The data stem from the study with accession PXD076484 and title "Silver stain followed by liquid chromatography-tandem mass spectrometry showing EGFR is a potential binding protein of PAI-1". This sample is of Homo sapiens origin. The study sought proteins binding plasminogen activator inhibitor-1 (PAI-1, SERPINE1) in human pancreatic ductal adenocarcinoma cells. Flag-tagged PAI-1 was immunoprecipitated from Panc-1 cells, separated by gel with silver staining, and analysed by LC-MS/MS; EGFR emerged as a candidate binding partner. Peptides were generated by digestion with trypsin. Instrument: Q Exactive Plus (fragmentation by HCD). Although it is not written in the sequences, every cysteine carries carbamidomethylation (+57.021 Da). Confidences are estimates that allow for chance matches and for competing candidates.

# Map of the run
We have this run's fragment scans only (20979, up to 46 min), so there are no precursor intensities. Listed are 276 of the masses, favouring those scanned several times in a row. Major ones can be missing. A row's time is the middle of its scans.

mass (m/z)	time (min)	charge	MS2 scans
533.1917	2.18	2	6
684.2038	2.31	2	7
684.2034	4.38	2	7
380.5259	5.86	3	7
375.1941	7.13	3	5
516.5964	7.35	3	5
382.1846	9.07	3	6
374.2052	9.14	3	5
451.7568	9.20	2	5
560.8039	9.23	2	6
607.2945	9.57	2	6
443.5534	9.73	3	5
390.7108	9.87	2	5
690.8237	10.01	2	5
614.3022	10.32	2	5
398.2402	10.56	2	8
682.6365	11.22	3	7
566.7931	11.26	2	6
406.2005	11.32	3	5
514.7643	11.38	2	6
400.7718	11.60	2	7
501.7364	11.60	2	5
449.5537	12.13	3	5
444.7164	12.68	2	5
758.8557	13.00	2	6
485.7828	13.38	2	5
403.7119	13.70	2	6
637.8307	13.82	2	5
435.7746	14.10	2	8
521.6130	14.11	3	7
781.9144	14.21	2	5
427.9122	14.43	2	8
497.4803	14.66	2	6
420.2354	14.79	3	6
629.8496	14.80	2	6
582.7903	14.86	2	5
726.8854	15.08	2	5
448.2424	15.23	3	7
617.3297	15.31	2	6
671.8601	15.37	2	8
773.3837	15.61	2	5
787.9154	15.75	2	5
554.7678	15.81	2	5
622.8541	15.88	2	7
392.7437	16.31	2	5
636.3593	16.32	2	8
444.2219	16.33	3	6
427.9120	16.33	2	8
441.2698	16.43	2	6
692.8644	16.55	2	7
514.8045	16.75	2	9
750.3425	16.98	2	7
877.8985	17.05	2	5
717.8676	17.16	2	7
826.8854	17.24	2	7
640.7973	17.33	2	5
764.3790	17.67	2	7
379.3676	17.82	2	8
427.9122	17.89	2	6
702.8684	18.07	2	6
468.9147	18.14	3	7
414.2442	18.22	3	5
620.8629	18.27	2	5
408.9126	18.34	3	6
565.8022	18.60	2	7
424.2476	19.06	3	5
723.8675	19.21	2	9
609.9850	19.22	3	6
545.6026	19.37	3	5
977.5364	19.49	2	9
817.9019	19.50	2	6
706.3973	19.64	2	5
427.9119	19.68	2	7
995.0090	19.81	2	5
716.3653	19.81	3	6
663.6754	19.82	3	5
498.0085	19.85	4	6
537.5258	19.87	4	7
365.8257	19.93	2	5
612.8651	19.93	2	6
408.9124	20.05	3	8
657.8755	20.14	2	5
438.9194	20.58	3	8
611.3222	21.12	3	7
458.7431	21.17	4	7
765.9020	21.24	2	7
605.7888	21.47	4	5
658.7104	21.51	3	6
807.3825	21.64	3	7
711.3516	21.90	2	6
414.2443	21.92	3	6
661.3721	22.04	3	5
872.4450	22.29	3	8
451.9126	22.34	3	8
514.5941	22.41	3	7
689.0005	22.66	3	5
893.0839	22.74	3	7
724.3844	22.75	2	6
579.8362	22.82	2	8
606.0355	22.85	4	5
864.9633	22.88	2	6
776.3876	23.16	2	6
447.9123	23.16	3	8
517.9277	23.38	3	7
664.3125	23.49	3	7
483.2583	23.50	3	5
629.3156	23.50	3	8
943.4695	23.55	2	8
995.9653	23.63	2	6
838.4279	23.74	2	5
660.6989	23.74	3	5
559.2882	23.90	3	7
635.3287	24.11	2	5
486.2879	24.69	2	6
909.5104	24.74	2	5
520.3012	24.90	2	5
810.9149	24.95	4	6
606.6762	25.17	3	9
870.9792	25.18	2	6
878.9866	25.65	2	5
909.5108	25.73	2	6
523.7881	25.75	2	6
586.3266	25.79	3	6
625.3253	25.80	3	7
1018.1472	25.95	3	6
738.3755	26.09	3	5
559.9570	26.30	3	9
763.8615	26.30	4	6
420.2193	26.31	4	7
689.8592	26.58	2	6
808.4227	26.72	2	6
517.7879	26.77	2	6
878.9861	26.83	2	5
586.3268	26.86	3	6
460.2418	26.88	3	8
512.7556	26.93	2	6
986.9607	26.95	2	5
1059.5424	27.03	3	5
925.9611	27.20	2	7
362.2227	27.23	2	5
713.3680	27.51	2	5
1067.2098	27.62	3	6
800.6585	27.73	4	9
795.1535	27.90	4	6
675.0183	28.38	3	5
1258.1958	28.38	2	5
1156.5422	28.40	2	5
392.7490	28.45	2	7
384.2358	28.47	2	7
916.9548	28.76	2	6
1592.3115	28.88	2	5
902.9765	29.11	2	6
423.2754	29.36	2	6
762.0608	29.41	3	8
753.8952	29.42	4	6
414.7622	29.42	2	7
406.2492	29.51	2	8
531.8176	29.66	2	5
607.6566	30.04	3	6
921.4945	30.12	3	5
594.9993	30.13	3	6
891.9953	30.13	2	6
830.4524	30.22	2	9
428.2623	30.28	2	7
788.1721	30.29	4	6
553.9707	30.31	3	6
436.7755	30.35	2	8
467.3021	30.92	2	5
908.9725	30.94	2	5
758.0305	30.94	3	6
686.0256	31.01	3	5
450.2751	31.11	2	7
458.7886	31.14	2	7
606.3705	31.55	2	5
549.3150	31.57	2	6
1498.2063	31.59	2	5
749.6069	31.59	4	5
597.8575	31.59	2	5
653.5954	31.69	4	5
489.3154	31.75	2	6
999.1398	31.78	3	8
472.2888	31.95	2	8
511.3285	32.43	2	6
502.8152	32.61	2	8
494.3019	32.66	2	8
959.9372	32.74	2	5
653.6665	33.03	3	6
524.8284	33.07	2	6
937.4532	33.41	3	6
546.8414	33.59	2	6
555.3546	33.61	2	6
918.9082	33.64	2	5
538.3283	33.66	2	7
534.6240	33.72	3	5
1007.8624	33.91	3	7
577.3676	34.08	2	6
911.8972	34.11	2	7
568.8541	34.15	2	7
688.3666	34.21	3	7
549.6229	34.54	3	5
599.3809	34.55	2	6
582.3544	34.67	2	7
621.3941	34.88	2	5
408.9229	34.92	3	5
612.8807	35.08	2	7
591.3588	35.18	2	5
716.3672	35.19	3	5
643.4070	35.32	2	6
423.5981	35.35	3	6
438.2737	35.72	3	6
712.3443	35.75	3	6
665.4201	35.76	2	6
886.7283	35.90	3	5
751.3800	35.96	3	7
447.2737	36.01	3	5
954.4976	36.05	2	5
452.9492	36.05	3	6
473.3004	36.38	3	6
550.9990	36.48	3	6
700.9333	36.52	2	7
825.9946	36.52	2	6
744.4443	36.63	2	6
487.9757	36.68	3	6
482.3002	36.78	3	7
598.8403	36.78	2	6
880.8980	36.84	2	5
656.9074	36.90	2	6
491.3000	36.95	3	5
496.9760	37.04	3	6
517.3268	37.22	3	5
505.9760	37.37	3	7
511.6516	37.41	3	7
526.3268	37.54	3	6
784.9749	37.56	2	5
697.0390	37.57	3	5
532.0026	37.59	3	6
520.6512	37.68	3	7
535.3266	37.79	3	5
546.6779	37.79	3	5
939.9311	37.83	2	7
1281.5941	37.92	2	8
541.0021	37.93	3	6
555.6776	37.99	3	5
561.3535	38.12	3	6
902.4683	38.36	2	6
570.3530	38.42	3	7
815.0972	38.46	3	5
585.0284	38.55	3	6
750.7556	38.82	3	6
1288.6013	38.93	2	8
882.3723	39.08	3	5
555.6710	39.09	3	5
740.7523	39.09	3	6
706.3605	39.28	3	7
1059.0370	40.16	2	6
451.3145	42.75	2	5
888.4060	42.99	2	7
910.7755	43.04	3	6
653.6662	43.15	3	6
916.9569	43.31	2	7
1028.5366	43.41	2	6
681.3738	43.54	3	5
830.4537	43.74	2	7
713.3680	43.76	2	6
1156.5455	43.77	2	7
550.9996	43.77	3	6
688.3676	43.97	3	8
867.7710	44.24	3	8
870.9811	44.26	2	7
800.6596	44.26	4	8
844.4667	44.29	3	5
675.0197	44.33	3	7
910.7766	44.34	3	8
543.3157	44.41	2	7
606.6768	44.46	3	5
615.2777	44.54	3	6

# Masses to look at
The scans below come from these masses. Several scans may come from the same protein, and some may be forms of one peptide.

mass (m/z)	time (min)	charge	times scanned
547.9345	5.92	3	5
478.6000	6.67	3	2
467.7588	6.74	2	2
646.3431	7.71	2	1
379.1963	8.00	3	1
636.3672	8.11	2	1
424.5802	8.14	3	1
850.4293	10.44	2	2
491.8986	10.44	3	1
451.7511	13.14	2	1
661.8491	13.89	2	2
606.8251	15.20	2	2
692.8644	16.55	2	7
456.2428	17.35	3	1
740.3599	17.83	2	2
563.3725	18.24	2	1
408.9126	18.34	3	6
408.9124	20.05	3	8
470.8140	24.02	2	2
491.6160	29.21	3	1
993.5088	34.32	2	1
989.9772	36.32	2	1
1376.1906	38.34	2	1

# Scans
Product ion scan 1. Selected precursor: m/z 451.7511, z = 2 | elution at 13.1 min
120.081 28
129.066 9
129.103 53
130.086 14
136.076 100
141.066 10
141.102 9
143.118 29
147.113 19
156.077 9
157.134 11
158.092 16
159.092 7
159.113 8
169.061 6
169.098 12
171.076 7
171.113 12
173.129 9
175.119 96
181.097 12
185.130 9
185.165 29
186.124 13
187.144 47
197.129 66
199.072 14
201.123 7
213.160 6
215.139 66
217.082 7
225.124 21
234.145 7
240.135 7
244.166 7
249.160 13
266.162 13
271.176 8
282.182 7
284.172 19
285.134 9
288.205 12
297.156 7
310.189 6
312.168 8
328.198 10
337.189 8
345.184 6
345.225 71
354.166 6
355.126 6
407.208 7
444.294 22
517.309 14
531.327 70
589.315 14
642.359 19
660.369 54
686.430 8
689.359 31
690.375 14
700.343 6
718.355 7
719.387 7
Call: ELESVGIR
Probability: 99%
Annotated peaks: 158.092 y1-NH3, 175.119 y1, 215.139 a2, 225.124 b2-H2O, 271.176 y2-NH3, 288.205 y2, 328.198 y3-NH3, 345.225 y3, 354.166 b3-H2O, 444.294 y4, 531.327 y5, 642.359 y6-H2O, 660.369 y6

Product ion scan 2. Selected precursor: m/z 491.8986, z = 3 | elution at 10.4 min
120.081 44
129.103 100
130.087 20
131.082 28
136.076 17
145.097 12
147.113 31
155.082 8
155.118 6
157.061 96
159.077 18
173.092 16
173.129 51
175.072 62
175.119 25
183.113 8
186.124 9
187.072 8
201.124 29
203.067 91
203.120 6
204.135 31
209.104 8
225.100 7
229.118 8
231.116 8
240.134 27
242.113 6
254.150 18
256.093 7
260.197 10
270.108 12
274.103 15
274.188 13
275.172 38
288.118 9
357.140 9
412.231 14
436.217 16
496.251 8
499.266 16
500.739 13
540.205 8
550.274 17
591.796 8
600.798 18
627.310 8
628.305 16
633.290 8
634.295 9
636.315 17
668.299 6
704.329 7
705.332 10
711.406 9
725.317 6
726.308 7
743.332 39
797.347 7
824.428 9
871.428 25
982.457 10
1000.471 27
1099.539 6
Call: SDATVEKDESHAGK
Probability: 99%
Annotated peaks: 129.103 y1-H2O, 130.087 y1-NH3, 145.097 AT-CO internal, 147.113 y1, 155.082 AT-H2O internal, 159.077 DA-CO internal, 173.092 AT internal, 173.129 TV-CO internal, 175.072 a2, 183.113 TV-H2O internal, 186.124 y2-H2O, 187.072 DA internal, 201.124 TV internal, 203.067 b2, 204.135 y2, 209.104 HA internal, 225.100 SH internal, 229.118 VE internal, 256.093 b3-H2O, 270.108 DAT-H2O internal, 274.103 b3, 275.172 y3, 288.118 DAT internal, 357.140 b4-H2O, 412.231 y4, 436.217 y8++, 499.266 y5, 500.739 y9++, 550.274 y10++, 591.796 y11-H2O++, 600.798 y11++, 627.310 y12-H2O++, 628.305 y6, 636.315 y12++, 725.317 y7-H2O, 726.308 y7-NH3, 743.332 y7, 871.428 y8, 982.457 y9-H2O, 1000.471 y9, 1099.539 y10

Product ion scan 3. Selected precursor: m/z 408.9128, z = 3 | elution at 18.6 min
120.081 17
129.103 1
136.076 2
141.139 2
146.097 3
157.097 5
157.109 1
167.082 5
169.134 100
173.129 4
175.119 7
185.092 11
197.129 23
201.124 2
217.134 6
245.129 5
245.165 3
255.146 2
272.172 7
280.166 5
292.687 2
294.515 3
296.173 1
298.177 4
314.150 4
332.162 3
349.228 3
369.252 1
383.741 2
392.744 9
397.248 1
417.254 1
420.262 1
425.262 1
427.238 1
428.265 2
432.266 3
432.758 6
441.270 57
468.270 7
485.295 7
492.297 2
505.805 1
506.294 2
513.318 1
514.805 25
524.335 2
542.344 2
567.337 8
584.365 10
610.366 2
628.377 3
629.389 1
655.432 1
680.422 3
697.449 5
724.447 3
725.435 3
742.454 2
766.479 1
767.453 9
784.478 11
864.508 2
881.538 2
Call: unknown

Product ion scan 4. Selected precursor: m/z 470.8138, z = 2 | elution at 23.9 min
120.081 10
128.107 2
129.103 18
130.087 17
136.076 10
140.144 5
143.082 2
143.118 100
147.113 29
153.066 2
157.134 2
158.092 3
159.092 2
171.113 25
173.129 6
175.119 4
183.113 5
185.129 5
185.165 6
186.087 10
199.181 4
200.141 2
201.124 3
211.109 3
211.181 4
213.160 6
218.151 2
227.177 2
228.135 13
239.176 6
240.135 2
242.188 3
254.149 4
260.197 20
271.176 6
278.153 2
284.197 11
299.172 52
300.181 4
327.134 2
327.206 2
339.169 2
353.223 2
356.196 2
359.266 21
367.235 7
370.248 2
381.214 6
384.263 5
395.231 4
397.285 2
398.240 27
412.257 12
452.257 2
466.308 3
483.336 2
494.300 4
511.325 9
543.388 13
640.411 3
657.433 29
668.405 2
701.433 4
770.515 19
Call: GLLNAIVIK
Probability: 99%
Annotated peaks: 129.103 y1-H2O, 130.087 y1-NH3, 143.118 a2, 147.113 y1, 157.134 AI-CO internal, 158.092 NA-CO internal, 171.113 b2, 185.129 AI internal, 185.165 IV-CO internal, 186.087 NA internal, 199.181 LL-CO internal, 200.141 LN-CO internal, 213.160 IV internal, 227.177 LL internal, 228.135 LN internal, 242.188 y2-H2O, 260.197 y2, 284.197 b3, 299.172 LNA internal, 359.266 y3, 370.248 a4, 381.214 b4-NH3, 398.240 b4, 412.257 LLNA internal, 543.388 y5, 657.433 y6, 770.515 y7

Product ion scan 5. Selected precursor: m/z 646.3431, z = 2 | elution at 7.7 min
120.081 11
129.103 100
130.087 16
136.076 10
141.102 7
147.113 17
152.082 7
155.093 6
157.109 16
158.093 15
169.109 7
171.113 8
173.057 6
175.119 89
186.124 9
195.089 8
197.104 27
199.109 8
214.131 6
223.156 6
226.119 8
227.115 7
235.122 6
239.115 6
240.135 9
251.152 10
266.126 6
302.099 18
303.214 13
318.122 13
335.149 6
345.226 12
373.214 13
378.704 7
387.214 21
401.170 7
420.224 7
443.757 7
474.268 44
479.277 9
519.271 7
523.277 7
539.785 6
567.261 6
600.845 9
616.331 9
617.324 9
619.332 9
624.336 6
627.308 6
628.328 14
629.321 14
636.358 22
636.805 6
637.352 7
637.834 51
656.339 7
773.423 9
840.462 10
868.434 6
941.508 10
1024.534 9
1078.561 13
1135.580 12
Call: RGHTALHLACR
Probability: 99%
Annotated peaks: 157.109 y1-H2O, 158.093 y1-NH3, 175.119 y1, 195.089 GH internal, 197.104 b2-NH3, 214.131 b2, 223.156 LH-CO internal, 239.115 HT internal, 251.152 LH internal, 318.122 y2-NH3, 335.149 y2, 378.704 b7-NH3++, 387.214 b7++, 443.757 b8++, 479.277 b9++, 519.271 y4, 523.277 b5, 539.785 y9++, 619.332 b6-NH3, 636.358 b6, 637.352 precursor-H2O++, 637.834 precursor-NH3++, 656.339 y5, 773.423 b7, 840.462 y7, 941.508 y8, 1078.561 y9, 1135.580 y10

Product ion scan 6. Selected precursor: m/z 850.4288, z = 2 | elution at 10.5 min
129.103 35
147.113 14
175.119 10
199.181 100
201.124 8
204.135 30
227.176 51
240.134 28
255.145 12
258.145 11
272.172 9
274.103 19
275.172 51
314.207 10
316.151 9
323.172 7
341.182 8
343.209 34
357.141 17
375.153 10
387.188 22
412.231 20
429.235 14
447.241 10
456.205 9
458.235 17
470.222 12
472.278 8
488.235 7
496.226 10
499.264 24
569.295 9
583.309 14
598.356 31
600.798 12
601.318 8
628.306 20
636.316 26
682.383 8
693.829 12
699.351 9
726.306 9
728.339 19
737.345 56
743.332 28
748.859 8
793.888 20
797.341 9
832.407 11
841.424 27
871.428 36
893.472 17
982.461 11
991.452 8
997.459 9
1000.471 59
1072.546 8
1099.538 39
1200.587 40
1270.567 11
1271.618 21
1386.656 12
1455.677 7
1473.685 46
Against scan 2, this peptide measures about 226.17 Da heavier. Recurring here: that scan's y5, y6, y7, y8, y9, y10, y11++ and y12++. Moved by the same mass: scan 2's b2 to 429.235 (b4 here).
Call: LLSDATVEKDESHAGK
Probability: 99%
Annotated peaks: 129.103 y1-H2O, 147.113 y1, 199.181 a2, 201.124 LS internal, 204.135 y2, 227.176 b2, 258.145 y3-NH3, 274.103 SDA internal, 275.172 y3, 314.207 b3, 316.151 LSD internal, 375.153 SDAT internal, 387.188 LSDA internal, 412.231 y4, 429.235 b4, 499.264 y5, 583.309 b6-H2O, 600.798 y11++, 601.318 b6, 628.306 y6, 636.316 y12++, 682.383 b7-H2O, 693.829 y13++, 726.306 y7-NH3, 728.339 y14-H2O++, 737.345 y14++, 743.332 y7, 748.859 b14++, 793.888 y15++, 841.424 precursor-H2O++, 871.428 y8, 982.461 y9-H2O, 1000.471 y9, 1072.546 b10, 1099.538 y10, 1200.587 y11, 1271.618 y12, 1386.656 y13, 1455.677 y14-H2O, 1473.685 y14

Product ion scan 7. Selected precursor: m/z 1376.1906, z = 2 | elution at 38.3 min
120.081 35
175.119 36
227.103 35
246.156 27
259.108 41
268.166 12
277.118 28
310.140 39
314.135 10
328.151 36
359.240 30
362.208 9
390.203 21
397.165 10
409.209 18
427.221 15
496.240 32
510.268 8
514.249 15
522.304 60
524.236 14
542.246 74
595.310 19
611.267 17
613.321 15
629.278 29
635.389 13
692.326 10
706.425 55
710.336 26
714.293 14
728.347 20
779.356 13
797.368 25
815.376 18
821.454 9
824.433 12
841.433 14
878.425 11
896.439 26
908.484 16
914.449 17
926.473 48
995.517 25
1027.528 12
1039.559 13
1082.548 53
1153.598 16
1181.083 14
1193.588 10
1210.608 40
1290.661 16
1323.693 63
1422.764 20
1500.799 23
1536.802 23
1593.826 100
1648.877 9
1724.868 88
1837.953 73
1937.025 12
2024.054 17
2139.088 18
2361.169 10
Call: VSPETVDSVIMGNVLQSSSDAIYLAR
Probability: 90%
Annotated peaks: 175.119 y1, 227.103 PE internal, 246.156 y2, 310.140 PET-H2O internal, 314.135 SPE internal, 328.151 PET internal, 359.240 y3, 427.221 PETV internal, 496.240 b5-H2O, 514.249 b5, 522.304 y4, 542.246 PETVD internal, 595.310 b6-H2O, 613.321 b6, 629.278 PETVDS internal, 635.389 y5, 706.425 y6, 710.336 b7-H2O, 728.347 b7, 797.368 b8-H2O, 815.376 b8, 821.454 y7, 896.439 b9-H2O, 908.484 y8, 914.449 b9, 995.517 y9, 1027.528 b10, 1082.548 y10, 1193.588 y11-NH3, 1210.608 y11, 1323.693 y12, 1422.764 y13, 1536.802 y14, 1593.826 y15, 1724.868 y16, 1837.953 y17, 1937.025 y18, 2024.054 y19, 2139.088 y20

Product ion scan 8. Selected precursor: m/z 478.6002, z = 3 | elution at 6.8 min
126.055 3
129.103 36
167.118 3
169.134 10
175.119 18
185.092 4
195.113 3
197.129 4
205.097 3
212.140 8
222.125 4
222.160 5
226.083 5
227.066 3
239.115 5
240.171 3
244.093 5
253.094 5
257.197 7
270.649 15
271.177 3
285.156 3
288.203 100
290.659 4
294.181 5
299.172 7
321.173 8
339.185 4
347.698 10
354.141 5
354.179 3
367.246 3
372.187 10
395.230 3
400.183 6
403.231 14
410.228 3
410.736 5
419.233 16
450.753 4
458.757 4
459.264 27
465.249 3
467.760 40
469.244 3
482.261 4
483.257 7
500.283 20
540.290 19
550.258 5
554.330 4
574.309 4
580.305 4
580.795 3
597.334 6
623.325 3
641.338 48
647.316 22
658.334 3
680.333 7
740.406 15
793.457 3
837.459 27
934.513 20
Call: KKQDPPVTHDLR
Probability: 99%
Annotated peaks: 129.103 b2++, 167.118 PP-CO internal, 169.134 PV-CO internal, 175.119 y1, 195.113 PP internal, 197.129 PV internal, 239.115 TH internal, 240.171 b2-NH3, 244.093 QD internal, 253.094 HD internal, 257.197 b2, 270.649 y4++, 271.177 y2-NH3, 288.203 y2, 290.659 b5-NH3++, 294.181 PPV internal, 299.172 b5++, 321.173 y5++, 339.185 b6-NH3++, 347.698 b6++, 354.141 THD internal, 367.246 b3-H2O, 372.187 KQD internal, 395.230 PPVT internal, 403.231 y3, 410.228 y7-H2O++, 419.233 y7++, 458.757 y8-H2O++, 467.760 y8++, 469.244 KQDP internal, 483.257 b4-NH3, 500.283 b4, 540.290 y4, 580.305 b5-NH3, 580.795 y10-NH3++, 597.334 b5, 623.325 y5-H2O, 641.338 y5, 647.316 PPVTHD internal, 740.406 y6, 793.457 b7, 837.459 y7, 934.513 y8

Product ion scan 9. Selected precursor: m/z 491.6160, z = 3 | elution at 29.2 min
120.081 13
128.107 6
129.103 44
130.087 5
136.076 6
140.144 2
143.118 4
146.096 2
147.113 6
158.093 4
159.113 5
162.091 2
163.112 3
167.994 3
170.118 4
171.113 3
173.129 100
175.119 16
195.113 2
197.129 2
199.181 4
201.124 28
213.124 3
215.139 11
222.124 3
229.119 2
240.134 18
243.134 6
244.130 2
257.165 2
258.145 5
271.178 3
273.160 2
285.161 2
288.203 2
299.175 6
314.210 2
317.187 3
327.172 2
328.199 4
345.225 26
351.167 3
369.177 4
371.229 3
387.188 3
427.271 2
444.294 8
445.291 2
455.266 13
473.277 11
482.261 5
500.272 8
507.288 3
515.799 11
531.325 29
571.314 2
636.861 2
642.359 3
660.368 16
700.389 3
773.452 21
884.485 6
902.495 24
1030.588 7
Compared with scan 1, this peptide measures about 570.34 Da heavier. The peaks in common include that scan's y1, y2, y3, y4, y5 and y6.
Call: SLLEKELESVGIR
Probability: 99%
Annotated peaks: 143.118 GI-CO internal, 158.093 y1-NH3, 171.113 GI internal, 173.129 a2, 175.119 y1, 201.124 b2, 215.139 LE-CO internal, 240.134 EK-H2O internal, 243.134 LE internal, 244.130 SVG internal, 258.145 EK internal, 271.178 y2-NH3, 288.203 y2, 314.210 b3, 328.199 y3-NH3, 345.225 y3, 369.177 EKE-H2O internal, 371.229 LEK internal, 387.188 EKE internal, 427.271 y4-NH3, 444.294 y4, 500.272 LEKE internal, 507.288 y9-NH3++, 515.799 y9++, 531.325 y5, 571.314 y10-H2O++, 636.861 y11++, 642.359 y6-H2O, 660.368 y6, 700.389 b6, 773.452 y7, 884.485 y8-H2O, 902.495 y8, 1030.588 y9

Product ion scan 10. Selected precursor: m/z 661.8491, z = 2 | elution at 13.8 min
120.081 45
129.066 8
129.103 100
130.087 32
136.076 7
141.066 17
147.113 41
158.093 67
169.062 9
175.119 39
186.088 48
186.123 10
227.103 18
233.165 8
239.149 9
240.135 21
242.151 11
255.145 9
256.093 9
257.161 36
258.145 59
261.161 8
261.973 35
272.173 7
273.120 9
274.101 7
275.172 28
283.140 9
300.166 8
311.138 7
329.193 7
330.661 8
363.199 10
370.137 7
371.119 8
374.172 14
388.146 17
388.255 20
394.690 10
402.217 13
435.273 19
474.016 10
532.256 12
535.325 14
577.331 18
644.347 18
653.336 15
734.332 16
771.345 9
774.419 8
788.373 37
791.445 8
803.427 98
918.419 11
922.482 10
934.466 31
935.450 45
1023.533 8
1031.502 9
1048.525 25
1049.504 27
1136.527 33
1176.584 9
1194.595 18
Call: KGNTMQQFLQK
Probability: 99%
Annotated peaks: 120.081 F immonium, 129.103 y1-H2O, 130.087 y1-NH3, 147.113 y1, 186.123 b2, 257.161 y2-H2O, 258.145 y2-NH3, 272.173 a3, 275.172 y2, 283.140 b3-NH3, 300.166 b3, 330.661 b6++, 388.255 y3, 394.690 b7++, 532.256 b5, 535.325 y4, 653.336 precursor-NH3++, 771.345 b7-NH3, 774.419 y6-NH3, 788.373 b7, 791.445 y6, 918.419 b8-NH3, 922.482 y7, 935.450 b8, 1023.533 y8, 1031.502 b9-NH3, 1048.525 b9, 1176.584 b10, 1194.595 y10
Probably mixed in: NASDMPETITSR, charge 2, m/z 661.31; its peaks: 175.119 y1, 186.088 b2, 273.120 b3, 363.199 y3, 388.146 b4, 577.331 y5, 803.427 y7, 934.466 y8, 1136.527 y10

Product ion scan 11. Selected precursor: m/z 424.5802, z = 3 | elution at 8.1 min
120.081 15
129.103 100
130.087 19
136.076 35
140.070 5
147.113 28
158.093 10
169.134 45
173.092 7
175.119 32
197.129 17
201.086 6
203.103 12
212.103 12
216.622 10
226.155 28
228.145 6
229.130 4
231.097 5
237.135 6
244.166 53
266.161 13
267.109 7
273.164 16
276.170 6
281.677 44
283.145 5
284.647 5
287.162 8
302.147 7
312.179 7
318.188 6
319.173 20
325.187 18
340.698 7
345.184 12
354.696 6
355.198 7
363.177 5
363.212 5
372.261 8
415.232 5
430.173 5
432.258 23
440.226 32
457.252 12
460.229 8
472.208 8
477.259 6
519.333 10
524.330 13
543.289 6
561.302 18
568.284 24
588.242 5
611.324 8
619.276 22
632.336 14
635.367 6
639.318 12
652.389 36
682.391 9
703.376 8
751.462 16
Call: HKPNIYFKPK
Probability: 99%
Annotated peaks: 120.081 F immonium, 129.103 y1-H2O, 130.087 y1-NH3, 136.076 Y immonium, 147.113 y1, 226.155 y2-H2O, 244.166 y2, 266.161 b2, 287.162 b5-NH3++, 325.187 PNI internal, 363.212 b3, 372.261 y3, 460.229 b4-NH3, 477.259 b4, 519.333 y4, 682.391 y5
Probably mixed in: RAPDQAAEIGSR, charge 3, m/z 424.22; its peaks: 175.119 y1, 228.145 b2, 319.173 y3, 432.258 y4, 440.226 b4, 561.302 y5, 568.284 b5, 632.336 y6, 639.318 b6, 703.376 y7

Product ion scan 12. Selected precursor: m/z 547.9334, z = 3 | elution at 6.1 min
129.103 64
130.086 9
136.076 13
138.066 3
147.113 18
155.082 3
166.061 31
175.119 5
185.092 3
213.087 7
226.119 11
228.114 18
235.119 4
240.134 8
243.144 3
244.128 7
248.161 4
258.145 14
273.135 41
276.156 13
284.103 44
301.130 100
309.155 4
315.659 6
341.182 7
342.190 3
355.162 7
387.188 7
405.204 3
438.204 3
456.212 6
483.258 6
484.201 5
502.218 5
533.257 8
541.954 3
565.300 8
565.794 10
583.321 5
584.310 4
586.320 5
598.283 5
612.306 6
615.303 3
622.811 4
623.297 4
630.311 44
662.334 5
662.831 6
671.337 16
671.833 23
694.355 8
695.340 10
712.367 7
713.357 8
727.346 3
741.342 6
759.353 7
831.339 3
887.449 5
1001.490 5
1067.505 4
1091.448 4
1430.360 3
Call: YHPDKNKEPGAEEK
Probability: 99%
Annotated peaks: 129.103 y1-H2O, 130.086 y1-NH3, 136.076 Y immonium, 147.113 y1, 155.082 PG internal, 185.092 PD-CO internal, 213.087 PD internal, 226.119 PGA internal, 235.119 HP internal, 243.144 KN internal, 244.128 DK internal, 258.145 y2-H2O, 273.135 a2, 276.156 y2, 301.130 b2, 315.659 y6++, 341.182 PDK internal, 355.162 EPGA internal, 387.188 y3-H2O, 484.201 PGAEE internal, 533.257 y5, 565.300 y10++, 583.321 PDKNK internal, 612.306 y6-H2O, 622.811 y11++, 623.297 b5-H2O, 630.311 y6, 662.334 y12-H2O++, 662.831 y12-H2O++ isotope, 671.337 y12++, 671.833 y12++ isotope, 712.367 PDKNKE internal, 741.342 y7-H2O, 759.353 y7, 887.449 y8, 1001.490 y9

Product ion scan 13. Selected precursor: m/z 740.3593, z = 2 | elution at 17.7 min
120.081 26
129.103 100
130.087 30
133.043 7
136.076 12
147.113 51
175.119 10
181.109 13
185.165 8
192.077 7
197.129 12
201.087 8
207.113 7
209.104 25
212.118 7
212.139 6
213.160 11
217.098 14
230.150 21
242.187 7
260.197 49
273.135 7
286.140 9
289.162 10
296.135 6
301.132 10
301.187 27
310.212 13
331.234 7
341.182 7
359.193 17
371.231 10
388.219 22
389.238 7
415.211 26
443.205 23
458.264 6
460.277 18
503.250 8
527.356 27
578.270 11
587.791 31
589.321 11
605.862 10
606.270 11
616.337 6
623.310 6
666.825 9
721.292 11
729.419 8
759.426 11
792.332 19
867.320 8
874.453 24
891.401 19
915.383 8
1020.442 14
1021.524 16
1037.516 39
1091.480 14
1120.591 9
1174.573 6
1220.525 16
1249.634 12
Call: FSAHYDAVEAELK
Probability: 99%
Annotated peaks: 120.081 F immonium, 129.103 y1-H2O, 130.087 y1-NH3, 136.076 Y immonium, 147.113 y1, 181.109 AH-CO internal, 201.087 EA internal, 207.113 a2, 209.104 AH internal, 217.098 b2-H2O, 242.187 y2-H2O, 260.197 y2, 273.135 HY-CO internal, 286.140 DAV internal, 296.135 SAH internal, 301.132 HY internal, 371.231 y3-H2O, 389.238 y3, 415.211 a4, 443.205 b4, 460.277 y4, 578.270 a5, 587.791 y10++, 589.321 y5, 606.270 b5, 623.310 y11++, 666.825 y12++, 721.292 b6, 759.426 y7, 792.332 b7, 874.453 y8, 891.401 b8, 1020.442 b9, 1037.516 y9, 1091.480 b10, 1174.573 y10, 1220.525 b11
Probably mixed in: TKEVYELLDSPGK, charge 2, m/z 739.89; its peaks: 230.150 b2, 301.187 y3, 359.193 b3, 388.219 y4, 458.264 b4, 503.250 y5, 729.419 y7, 1021.524 y9, 1120.591 y10, 1249.634 y11

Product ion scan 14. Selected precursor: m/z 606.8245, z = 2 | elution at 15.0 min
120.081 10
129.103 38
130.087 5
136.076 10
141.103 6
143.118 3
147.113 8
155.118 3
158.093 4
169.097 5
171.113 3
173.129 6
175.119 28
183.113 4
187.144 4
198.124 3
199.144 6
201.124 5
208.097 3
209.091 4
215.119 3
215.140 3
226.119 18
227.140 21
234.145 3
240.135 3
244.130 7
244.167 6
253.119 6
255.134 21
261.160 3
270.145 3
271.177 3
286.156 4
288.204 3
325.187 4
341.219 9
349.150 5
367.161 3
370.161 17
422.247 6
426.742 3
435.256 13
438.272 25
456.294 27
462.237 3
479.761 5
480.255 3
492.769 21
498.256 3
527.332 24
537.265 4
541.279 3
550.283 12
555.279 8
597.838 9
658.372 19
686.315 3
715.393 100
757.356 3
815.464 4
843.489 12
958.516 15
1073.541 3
Call: LREKMWHGR
Probability: 90%
Annotated peaks: 158.093 y1-NH3, 175.119 y1, 527.332 b4, 537.265 y4-H2O, 541.279 y8-H2O++, 550.283 y8++, 555.279 y4, 658.372 b5, 686.315 y5

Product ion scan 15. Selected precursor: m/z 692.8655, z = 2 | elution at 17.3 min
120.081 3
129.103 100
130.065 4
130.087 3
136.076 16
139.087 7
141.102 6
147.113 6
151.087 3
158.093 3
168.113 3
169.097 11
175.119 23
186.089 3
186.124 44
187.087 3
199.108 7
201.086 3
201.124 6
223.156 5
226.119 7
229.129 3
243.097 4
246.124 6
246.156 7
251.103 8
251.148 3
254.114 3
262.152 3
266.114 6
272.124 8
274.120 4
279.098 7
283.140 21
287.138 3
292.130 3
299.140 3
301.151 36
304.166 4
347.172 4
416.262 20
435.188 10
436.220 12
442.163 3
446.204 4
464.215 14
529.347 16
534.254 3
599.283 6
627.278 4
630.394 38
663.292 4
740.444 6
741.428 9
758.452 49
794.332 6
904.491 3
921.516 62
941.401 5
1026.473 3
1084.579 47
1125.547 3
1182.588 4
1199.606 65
Call: GKDYYQTLGLAR
Probability: 99%
Annotated peaks: 136.076 Y immonium, 158.093 y1-NH3, 168.113 b2-H2O, 169.097 b2-NH3, 175.119 y1, 186.124 b2, 229.129 y2-NH3, 246.156 y2, 251.103 DY-CO internal, 279.098 DY internal, 283.140 b3-H2O, 292.130 YQ internal, 301.151 b3, 416.262 y4, 436.220 a4, 442.163 DYY internal, 446.204 b4-H2O, 464.215 b4, 529.347 y5, 599.283 a5, 627.278 b5, 630.394 y6, 740.444 y7-H2O, 741.428 y7-NH3, 758.452 y7, 904.491 y8-NH3, 921.516 y8, 1084.579 y9, 1182.588 y10-NH3, 1199.606 y10

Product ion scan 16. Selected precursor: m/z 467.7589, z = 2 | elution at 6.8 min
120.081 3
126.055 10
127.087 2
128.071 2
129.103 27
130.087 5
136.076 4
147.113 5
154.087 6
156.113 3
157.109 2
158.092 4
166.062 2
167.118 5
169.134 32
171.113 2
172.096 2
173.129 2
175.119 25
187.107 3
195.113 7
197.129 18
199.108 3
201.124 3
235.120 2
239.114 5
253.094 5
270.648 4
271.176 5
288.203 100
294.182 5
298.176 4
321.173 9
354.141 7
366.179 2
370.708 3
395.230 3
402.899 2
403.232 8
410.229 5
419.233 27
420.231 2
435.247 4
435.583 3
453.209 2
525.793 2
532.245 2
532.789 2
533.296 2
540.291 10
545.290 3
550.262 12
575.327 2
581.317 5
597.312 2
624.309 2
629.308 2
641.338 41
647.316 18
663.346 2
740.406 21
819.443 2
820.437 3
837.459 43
Relative to scan 8, the neutral mass is about 499.28 Da lighter. Recurring here: that scan's y3, y4, y4++, y5, y5++, y6, y7 and y7++. Shifted by that mass: that scan's b7 to 294.182 (b3 here).
Call: PPVTHDLR
Probability: 99%
Annotated peaks: 157.109 y1-H2O, 158.092 y1-NH3, 167.118 a2, 169.134 PV-CO internal, 173.129 VT-CO internal, 175.119 y1, 195.113 b2, 197.129 PV internal, 201.124 VT internal, 239.114 TH internal, 253.094 HD internal, 270.648 y4++, 271.176 y2-NH3, 288.203 y2, 294.182 b3, 298.176 PVT internal, 321.173 y5++, 354.141 THD internal, 366.179 HDL internal, 370.708 y6++, 395.230 b4, 403.232 y3, 410.229 y7-H2O++, 419.233 y7++, 453.209 VTHD internal, 540.291 y4, 550.262 PVTHD internal, 624.309 y5-NH3, 629.308 b6-H2O, 641.338 y5, 647.316 b6, 663.346 PVTHDL internal, 740.406 y6, 819.443 y7-H2O, 820.437 y7-NH3, 837.459 y7

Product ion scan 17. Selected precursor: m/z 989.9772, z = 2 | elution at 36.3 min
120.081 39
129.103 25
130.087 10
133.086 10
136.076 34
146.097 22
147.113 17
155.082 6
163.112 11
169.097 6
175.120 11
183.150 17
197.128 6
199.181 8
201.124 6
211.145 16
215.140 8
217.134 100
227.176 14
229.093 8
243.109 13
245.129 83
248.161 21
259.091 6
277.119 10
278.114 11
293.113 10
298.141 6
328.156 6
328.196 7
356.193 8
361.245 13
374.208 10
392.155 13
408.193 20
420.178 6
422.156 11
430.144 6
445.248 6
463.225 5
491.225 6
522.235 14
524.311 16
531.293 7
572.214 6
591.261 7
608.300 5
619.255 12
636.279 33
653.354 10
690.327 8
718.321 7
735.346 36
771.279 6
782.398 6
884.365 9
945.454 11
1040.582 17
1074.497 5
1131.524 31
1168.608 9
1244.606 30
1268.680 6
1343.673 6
Call: (+26.02)-AFYNNVLGEYEEYITK
Probability: 85%
Alternative assignments: something else (15%)
Annotated peaks: 120.081 F immonium, 129.103 y1-H2O, 130.087 y1-NH3, 136.076 Y immonium, 147.113 y1, 197.128 IT-H2O internal, 215.140 IT internal, 217.134 a2, 229.093 NN internal, 245.129 b2, 248.161 y2, 259.091 EE internal, 278.114 YN internal, 293.113 EY internal, 361.245 y3, 392.155 YNN internal, 408.193 b3, 422.156 EYE internal, 491.225 YNNV internal, 522.235 b4, 524.311 y4, 619.255 b5-NH3, 636.279 b5, 653.354 y5, 718.321 b6-NH3, 735.346 b6, 782.398 y6, 945.454 y7, 1074.497 y8, 1131.524 y9, 1244.606 y10, 1343.673 y11

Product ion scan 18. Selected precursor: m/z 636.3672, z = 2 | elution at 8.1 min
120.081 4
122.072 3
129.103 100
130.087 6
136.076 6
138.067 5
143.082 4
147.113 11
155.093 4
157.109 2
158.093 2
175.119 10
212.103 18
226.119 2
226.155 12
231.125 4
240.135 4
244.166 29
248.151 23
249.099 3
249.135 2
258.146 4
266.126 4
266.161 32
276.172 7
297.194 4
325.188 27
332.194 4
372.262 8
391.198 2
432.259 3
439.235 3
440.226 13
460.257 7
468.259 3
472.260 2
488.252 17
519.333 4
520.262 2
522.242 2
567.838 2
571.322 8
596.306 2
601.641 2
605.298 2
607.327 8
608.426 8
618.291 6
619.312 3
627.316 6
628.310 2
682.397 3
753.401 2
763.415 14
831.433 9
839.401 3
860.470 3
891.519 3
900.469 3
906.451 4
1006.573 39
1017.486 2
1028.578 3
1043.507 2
The same neutral mass as scan 11, in a different charge state and at about the same time. Shared peaks include that scan's b2, y1, y2, y3, y4 and y5.
Call: HKPNIYFKPK
Probability: 99%
Annotated peaks: 120.081 F immonium, 129.103 y1-H2O, 130.087 y1-NH3, 136.076 Y immonium, 147.113 y1, 226.155 y2-H2O, 244.166 y2, 248.151 b2-H2O, 249.135 b2-NH3, 266.161 b2, 325.188 PNI internal, 372.262 y3, 391.198 NIY internal, 439.235 YFK internal, 488.252 PNIY internal, 519.333 y4, 567.838 y9++, 682.397 y5, 753.401 b6, 763.415 PNIYFK internal, 900.469 b7, 1006.573 y8, 1028.578 b8
Probably mixed in: RAPDQAAEIGSR, charge 2, m/z 635.83; its peaks: 175.119 y1, 432.259 y4, 440.226 b4, 831.433 y8, 839.401 b8, 1043.507 y10

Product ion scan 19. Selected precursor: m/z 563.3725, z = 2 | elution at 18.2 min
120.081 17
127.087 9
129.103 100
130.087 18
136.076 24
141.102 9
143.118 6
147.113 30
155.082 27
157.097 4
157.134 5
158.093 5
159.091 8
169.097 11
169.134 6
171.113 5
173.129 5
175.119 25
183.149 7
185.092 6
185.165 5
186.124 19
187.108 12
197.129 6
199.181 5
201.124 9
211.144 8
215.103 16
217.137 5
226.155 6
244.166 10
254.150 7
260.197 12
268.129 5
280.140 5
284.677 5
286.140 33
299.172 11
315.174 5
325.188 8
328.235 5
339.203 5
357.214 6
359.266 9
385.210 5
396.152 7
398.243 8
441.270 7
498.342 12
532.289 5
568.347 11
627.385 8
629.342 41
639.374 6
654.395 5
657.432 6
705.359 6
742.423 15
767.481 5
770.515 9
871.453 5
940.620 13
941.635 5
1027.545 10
Against scan 4, the neutral mass is about 185.12 Da heavier. Recurring here: that scan's y1, y2, y3, y6 and y7.
Call: GKGLLNAIVIK
Probability: 99%
Annotated peaks: 129.103 y1-H2O, 130.087 y1-NH3, 147.113 y1, 169.097 b2-NH3, 186.124 b2, 226.155 b5-H2O++, 260.197 y2, 299.172 LNA internal, 339.203 b4-NH3, 359.266 y3, 398.243 GLLN internal, 654.395 b7, 657.432 y6, 767.481 b8, 770.515 y7, 940.620 y9

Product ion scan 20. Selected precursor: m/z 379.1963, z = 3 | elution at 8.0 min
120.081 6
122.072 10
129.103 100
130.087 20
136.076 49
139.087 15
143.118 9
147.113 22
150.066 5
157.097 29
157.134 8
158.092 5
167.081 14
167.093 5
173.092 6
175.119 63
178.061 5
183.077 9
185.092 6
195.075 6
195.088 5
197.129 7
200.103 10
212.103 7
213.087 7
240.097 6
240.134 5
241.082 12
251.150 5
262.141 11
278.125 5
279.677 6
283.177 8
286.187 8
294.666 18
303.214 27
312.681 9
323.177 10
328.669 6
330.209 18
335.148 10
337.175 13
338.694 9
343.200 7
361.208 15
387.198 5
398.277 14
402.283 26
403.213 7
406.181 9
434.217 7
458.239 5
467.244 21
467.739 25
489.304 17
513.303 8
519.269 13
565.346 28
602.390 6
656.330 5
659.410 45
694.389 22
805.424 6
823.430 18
Compared with scan 5, the neutral mass is about 156.10 Da lighter. The peaks in common include that scan's y1, y2, y4 and y5.
Call: GHTALHLACR
Probability: 90%
Annotated peaks: 158.092 y1-NH3, 167.093 a2, 175.119 y1, 195.088 b2, 278.125 b3-H2O, 328.669 y5++, 335.148 y2, 519.269 y4, 656.330 y5, 823.430 y7-NH3

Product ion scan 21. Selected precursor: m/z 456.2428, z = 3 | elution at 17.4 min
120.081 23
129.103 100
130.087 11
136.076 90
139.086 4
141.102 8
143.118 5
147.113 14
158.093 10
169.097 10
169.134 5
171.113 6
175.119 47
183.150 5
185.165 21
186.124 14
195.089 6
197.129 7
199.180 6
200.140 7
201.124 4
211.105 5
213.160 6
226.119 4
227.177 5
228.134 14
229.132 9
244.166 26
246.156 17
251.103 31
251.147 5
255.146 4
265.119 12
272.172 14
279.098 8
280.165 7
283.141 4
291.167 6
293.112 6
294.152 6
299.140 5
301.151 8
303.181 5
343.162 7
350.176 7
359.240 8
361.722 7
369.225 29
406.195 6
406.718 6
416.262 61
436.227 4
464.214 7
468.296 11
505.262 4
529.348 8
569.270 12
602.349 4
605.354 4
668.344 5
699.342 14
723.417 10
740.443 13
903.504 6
Compared with scan 15, the neutral mass is about 18.01 Da lighter. Shared peaks include that scan's b2, b3, b4, y1, y2, y4 and y5. Moved by the same mass: that scan's y7 to 740.443, y8 to 903.504.
Call: GKDYYQT(-18.01)LGLAR
Probability: 85%
Alternative assignments: something else (15%)
Annotated peaks: 136.076 Y immonium, 158.093 y1-NH3, 169.097 b2-NH3, 175.119 y1, 186.124 b2, 229.132 y2-NH3, 246.156 y2, 283.141 b3-H2O, 301.151 b3, 359.240 y3, 361.722 y7-H2O++, 416.262 y4, 464.214 b4, 529.348 y5, 723.417 y7-NH3, 740.443 y7, 903.504 y8

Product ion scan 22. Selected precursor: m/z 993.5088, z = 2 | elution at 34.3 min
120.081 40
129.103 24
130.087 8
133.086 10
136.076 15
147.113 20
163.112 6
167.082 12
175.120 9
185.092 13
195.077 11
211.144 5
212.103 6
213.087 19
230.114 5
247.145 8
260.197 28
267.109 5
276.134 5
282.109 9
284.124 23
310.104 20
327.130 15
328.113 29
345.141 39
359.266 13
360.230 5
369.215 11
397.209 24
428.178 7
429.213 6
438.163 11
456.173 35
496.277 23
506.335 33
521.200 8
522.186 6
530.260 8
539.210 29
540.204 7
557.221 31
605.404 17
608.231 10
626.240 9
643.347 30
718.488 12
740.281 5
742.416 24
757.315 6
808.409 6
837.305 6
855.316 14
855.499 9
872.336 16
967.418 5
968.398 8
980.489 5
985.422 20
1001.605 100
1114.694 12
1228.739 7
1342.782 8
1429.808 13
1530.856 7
Call: (+26.02)-EGDQTSNNIPADIVFVLK
Probability: 55%
Alternative assignments: something else (45%)
Annotated peaks: 120.081 F immonium, 129.103 y1-H2O, 130.087 y1-NH3, 147.113 y1, 185.092 a2, 195.077 b2-H2O, 211.144 IP internal, 212.103 QT-H2O internal, 213.087 b2, 230.114 QT internal, 247.145 VF internal, 260.197 y2, 284.124 PAD internal, 310.104 b3-H2O, 327.130 DQT-H2O internal, 328.113 b3, 345.141 DQT internal, 359.266 y3, 360.230 IVF internal, 397.209 IPAD internal, 428.178 a4, 429.213 SNNI internal, 438.163 b4-H2O, 456.173 b4, 496.277 PADIV internal, 506.335 y4, 539.210 b5-H2O, 557.221 b5, 605.404 y5, 626.240 b6-H2O, 643.347 PADIVF internal, 718.488 y6, 740.281 b7-H2O, 855.316 b8-NH3, 872.336 b8, 967.418 b9-H2O, 968.398 b9-NH3, 985.422 b9, 1001.605 y9, 1114.694 y10, 1228.739 y11, 1342.782 y12, 1429.808 y13, 1530.856 y14

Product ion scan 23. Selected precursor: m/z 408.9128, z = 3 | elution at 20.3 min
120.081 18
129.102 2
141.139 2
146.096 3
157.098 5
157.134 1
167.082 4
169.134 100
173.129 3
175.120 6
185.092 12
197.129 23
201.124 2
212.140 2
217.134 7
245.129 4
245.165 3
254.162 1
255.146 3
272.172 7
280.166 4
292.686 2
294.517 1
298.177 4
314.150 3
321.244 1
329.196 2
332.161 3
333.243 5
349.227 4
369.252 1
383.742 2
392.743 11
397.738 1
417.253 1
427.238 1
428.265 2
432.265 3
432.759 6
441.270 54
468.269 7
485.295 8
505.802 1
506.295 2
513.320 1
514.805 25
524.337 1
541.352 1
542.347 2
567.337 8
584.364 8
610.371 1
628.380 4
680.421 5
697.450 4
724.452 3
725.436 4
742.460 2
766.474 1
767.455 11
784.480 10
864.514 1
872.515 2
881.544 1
Call: SHSSKRIRPR picked at isotope +1
Probability: 30%
Alternative assignments: SHSKSRIRPR picked at isotope +1 (15%); something else (55%)
Annotated peaks for the leading candidate: 175.120 y1, 255.146 y2-NH3, 272.172 y2, 349.227 y5++, 428.265 y3, 468.269 b8-NH3++, 524.337 y4-NH3, 541.352 y4, 680.421 y5-NH3, 697.450 y5

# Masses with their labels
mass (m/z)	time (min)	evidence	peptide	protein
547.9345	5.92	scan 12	YHPDKNKEPGAEEK	DNAJB1
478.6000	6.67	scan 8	KKQDPPVTHDLR	DNAJB1
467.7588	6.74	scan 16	PPVTHDLR	DNAJB1
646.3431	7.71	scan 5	RGHTALHLACR	NFKBIB
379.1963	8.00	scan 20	GHTALHLACR	NFKBIB
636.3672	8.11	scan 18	HKPNIYFKPK	DRG2
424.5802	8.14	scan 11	HKPNIYFKPK	DRG2
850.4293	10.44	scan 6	LLSDATVEKDESHAGK	FAM50A
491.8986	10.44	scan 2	SDATVEKDESHAGK	FAM50A
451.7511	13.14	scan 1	ELESVGIR	DRG2
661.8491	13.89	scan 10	KGNTMQQFLQK	FAM50A
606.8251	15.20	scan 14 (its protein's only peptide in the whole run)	LREKMWHGR	ANO9 (rests on one peptide)
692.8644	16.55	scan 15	GKDYYQTLGLAR	DNAJB1
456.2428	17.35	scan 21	GKDYYQT(-18.01)LGLAR	DNAJB1
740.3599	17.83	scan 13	FSAHYDAVEAELK	FAM50A (or a close relative)
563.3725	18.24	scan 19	GKGLLNAIVIK	OAT
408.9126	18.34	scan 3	not assigned	-
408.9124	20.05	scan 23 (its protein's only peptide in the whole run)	SHSSKRIRPR picked at isotope +1 (only a guess)	MYPN, if the peptide is right (rests on one peptide)
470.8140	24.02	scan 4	GLLNAIVIK	OAT
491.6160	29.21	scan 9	SLLEKELESVGIR	DRG2
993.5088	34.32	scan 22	(+26.02)-EGDQTSNNIPADIVFVLK (uncertain)	DNAJB1, if the peptide is right
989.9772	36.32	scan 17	(+26.02)-AFYNNVLGEYEEYITK	OAT
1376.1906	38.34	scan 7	VSPETVDSVIMGNVLQSSSDAIYLAR	ACAA2

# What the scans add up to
- Scans 1, 9, 11 and 18: 3 peptides of Developmentally-regulated GTP-binding protein 2 (DRG2, P55039). These scans cover residues 157-169 and 173-182 of its 364 residues.
- Scans 2, 6, 10 and 13: 4 peptides of Protein FAM50A (FAM50A, Q14320). These scans cover residues 49-61, 219-229 and 290-305 of its 339 residues. 1 of the peptides could also come from a close relative.
- Scans 4, 17 and 19: 3 peptides of Ornithine aminotransferase, mitochondrial (OAT, P04181). These scans cover residues 114-129 and 373-383 of its 439 residues.
- Scans 5 and 20: 2 peptides of NF-kappa-B inhibitor beta (NFKBIB, Q15653). These scans cover residues 126-136 of its 356 residues.
- Scans 8, 12, 15, 16 and 21: 4 peptides of DnaJ homolog subfamily B member 1 (DNAJB1, P25685). These scans cover residues 2-13, 31-44 and 158-169 of its 340 residues. Scan 22 may belong here too.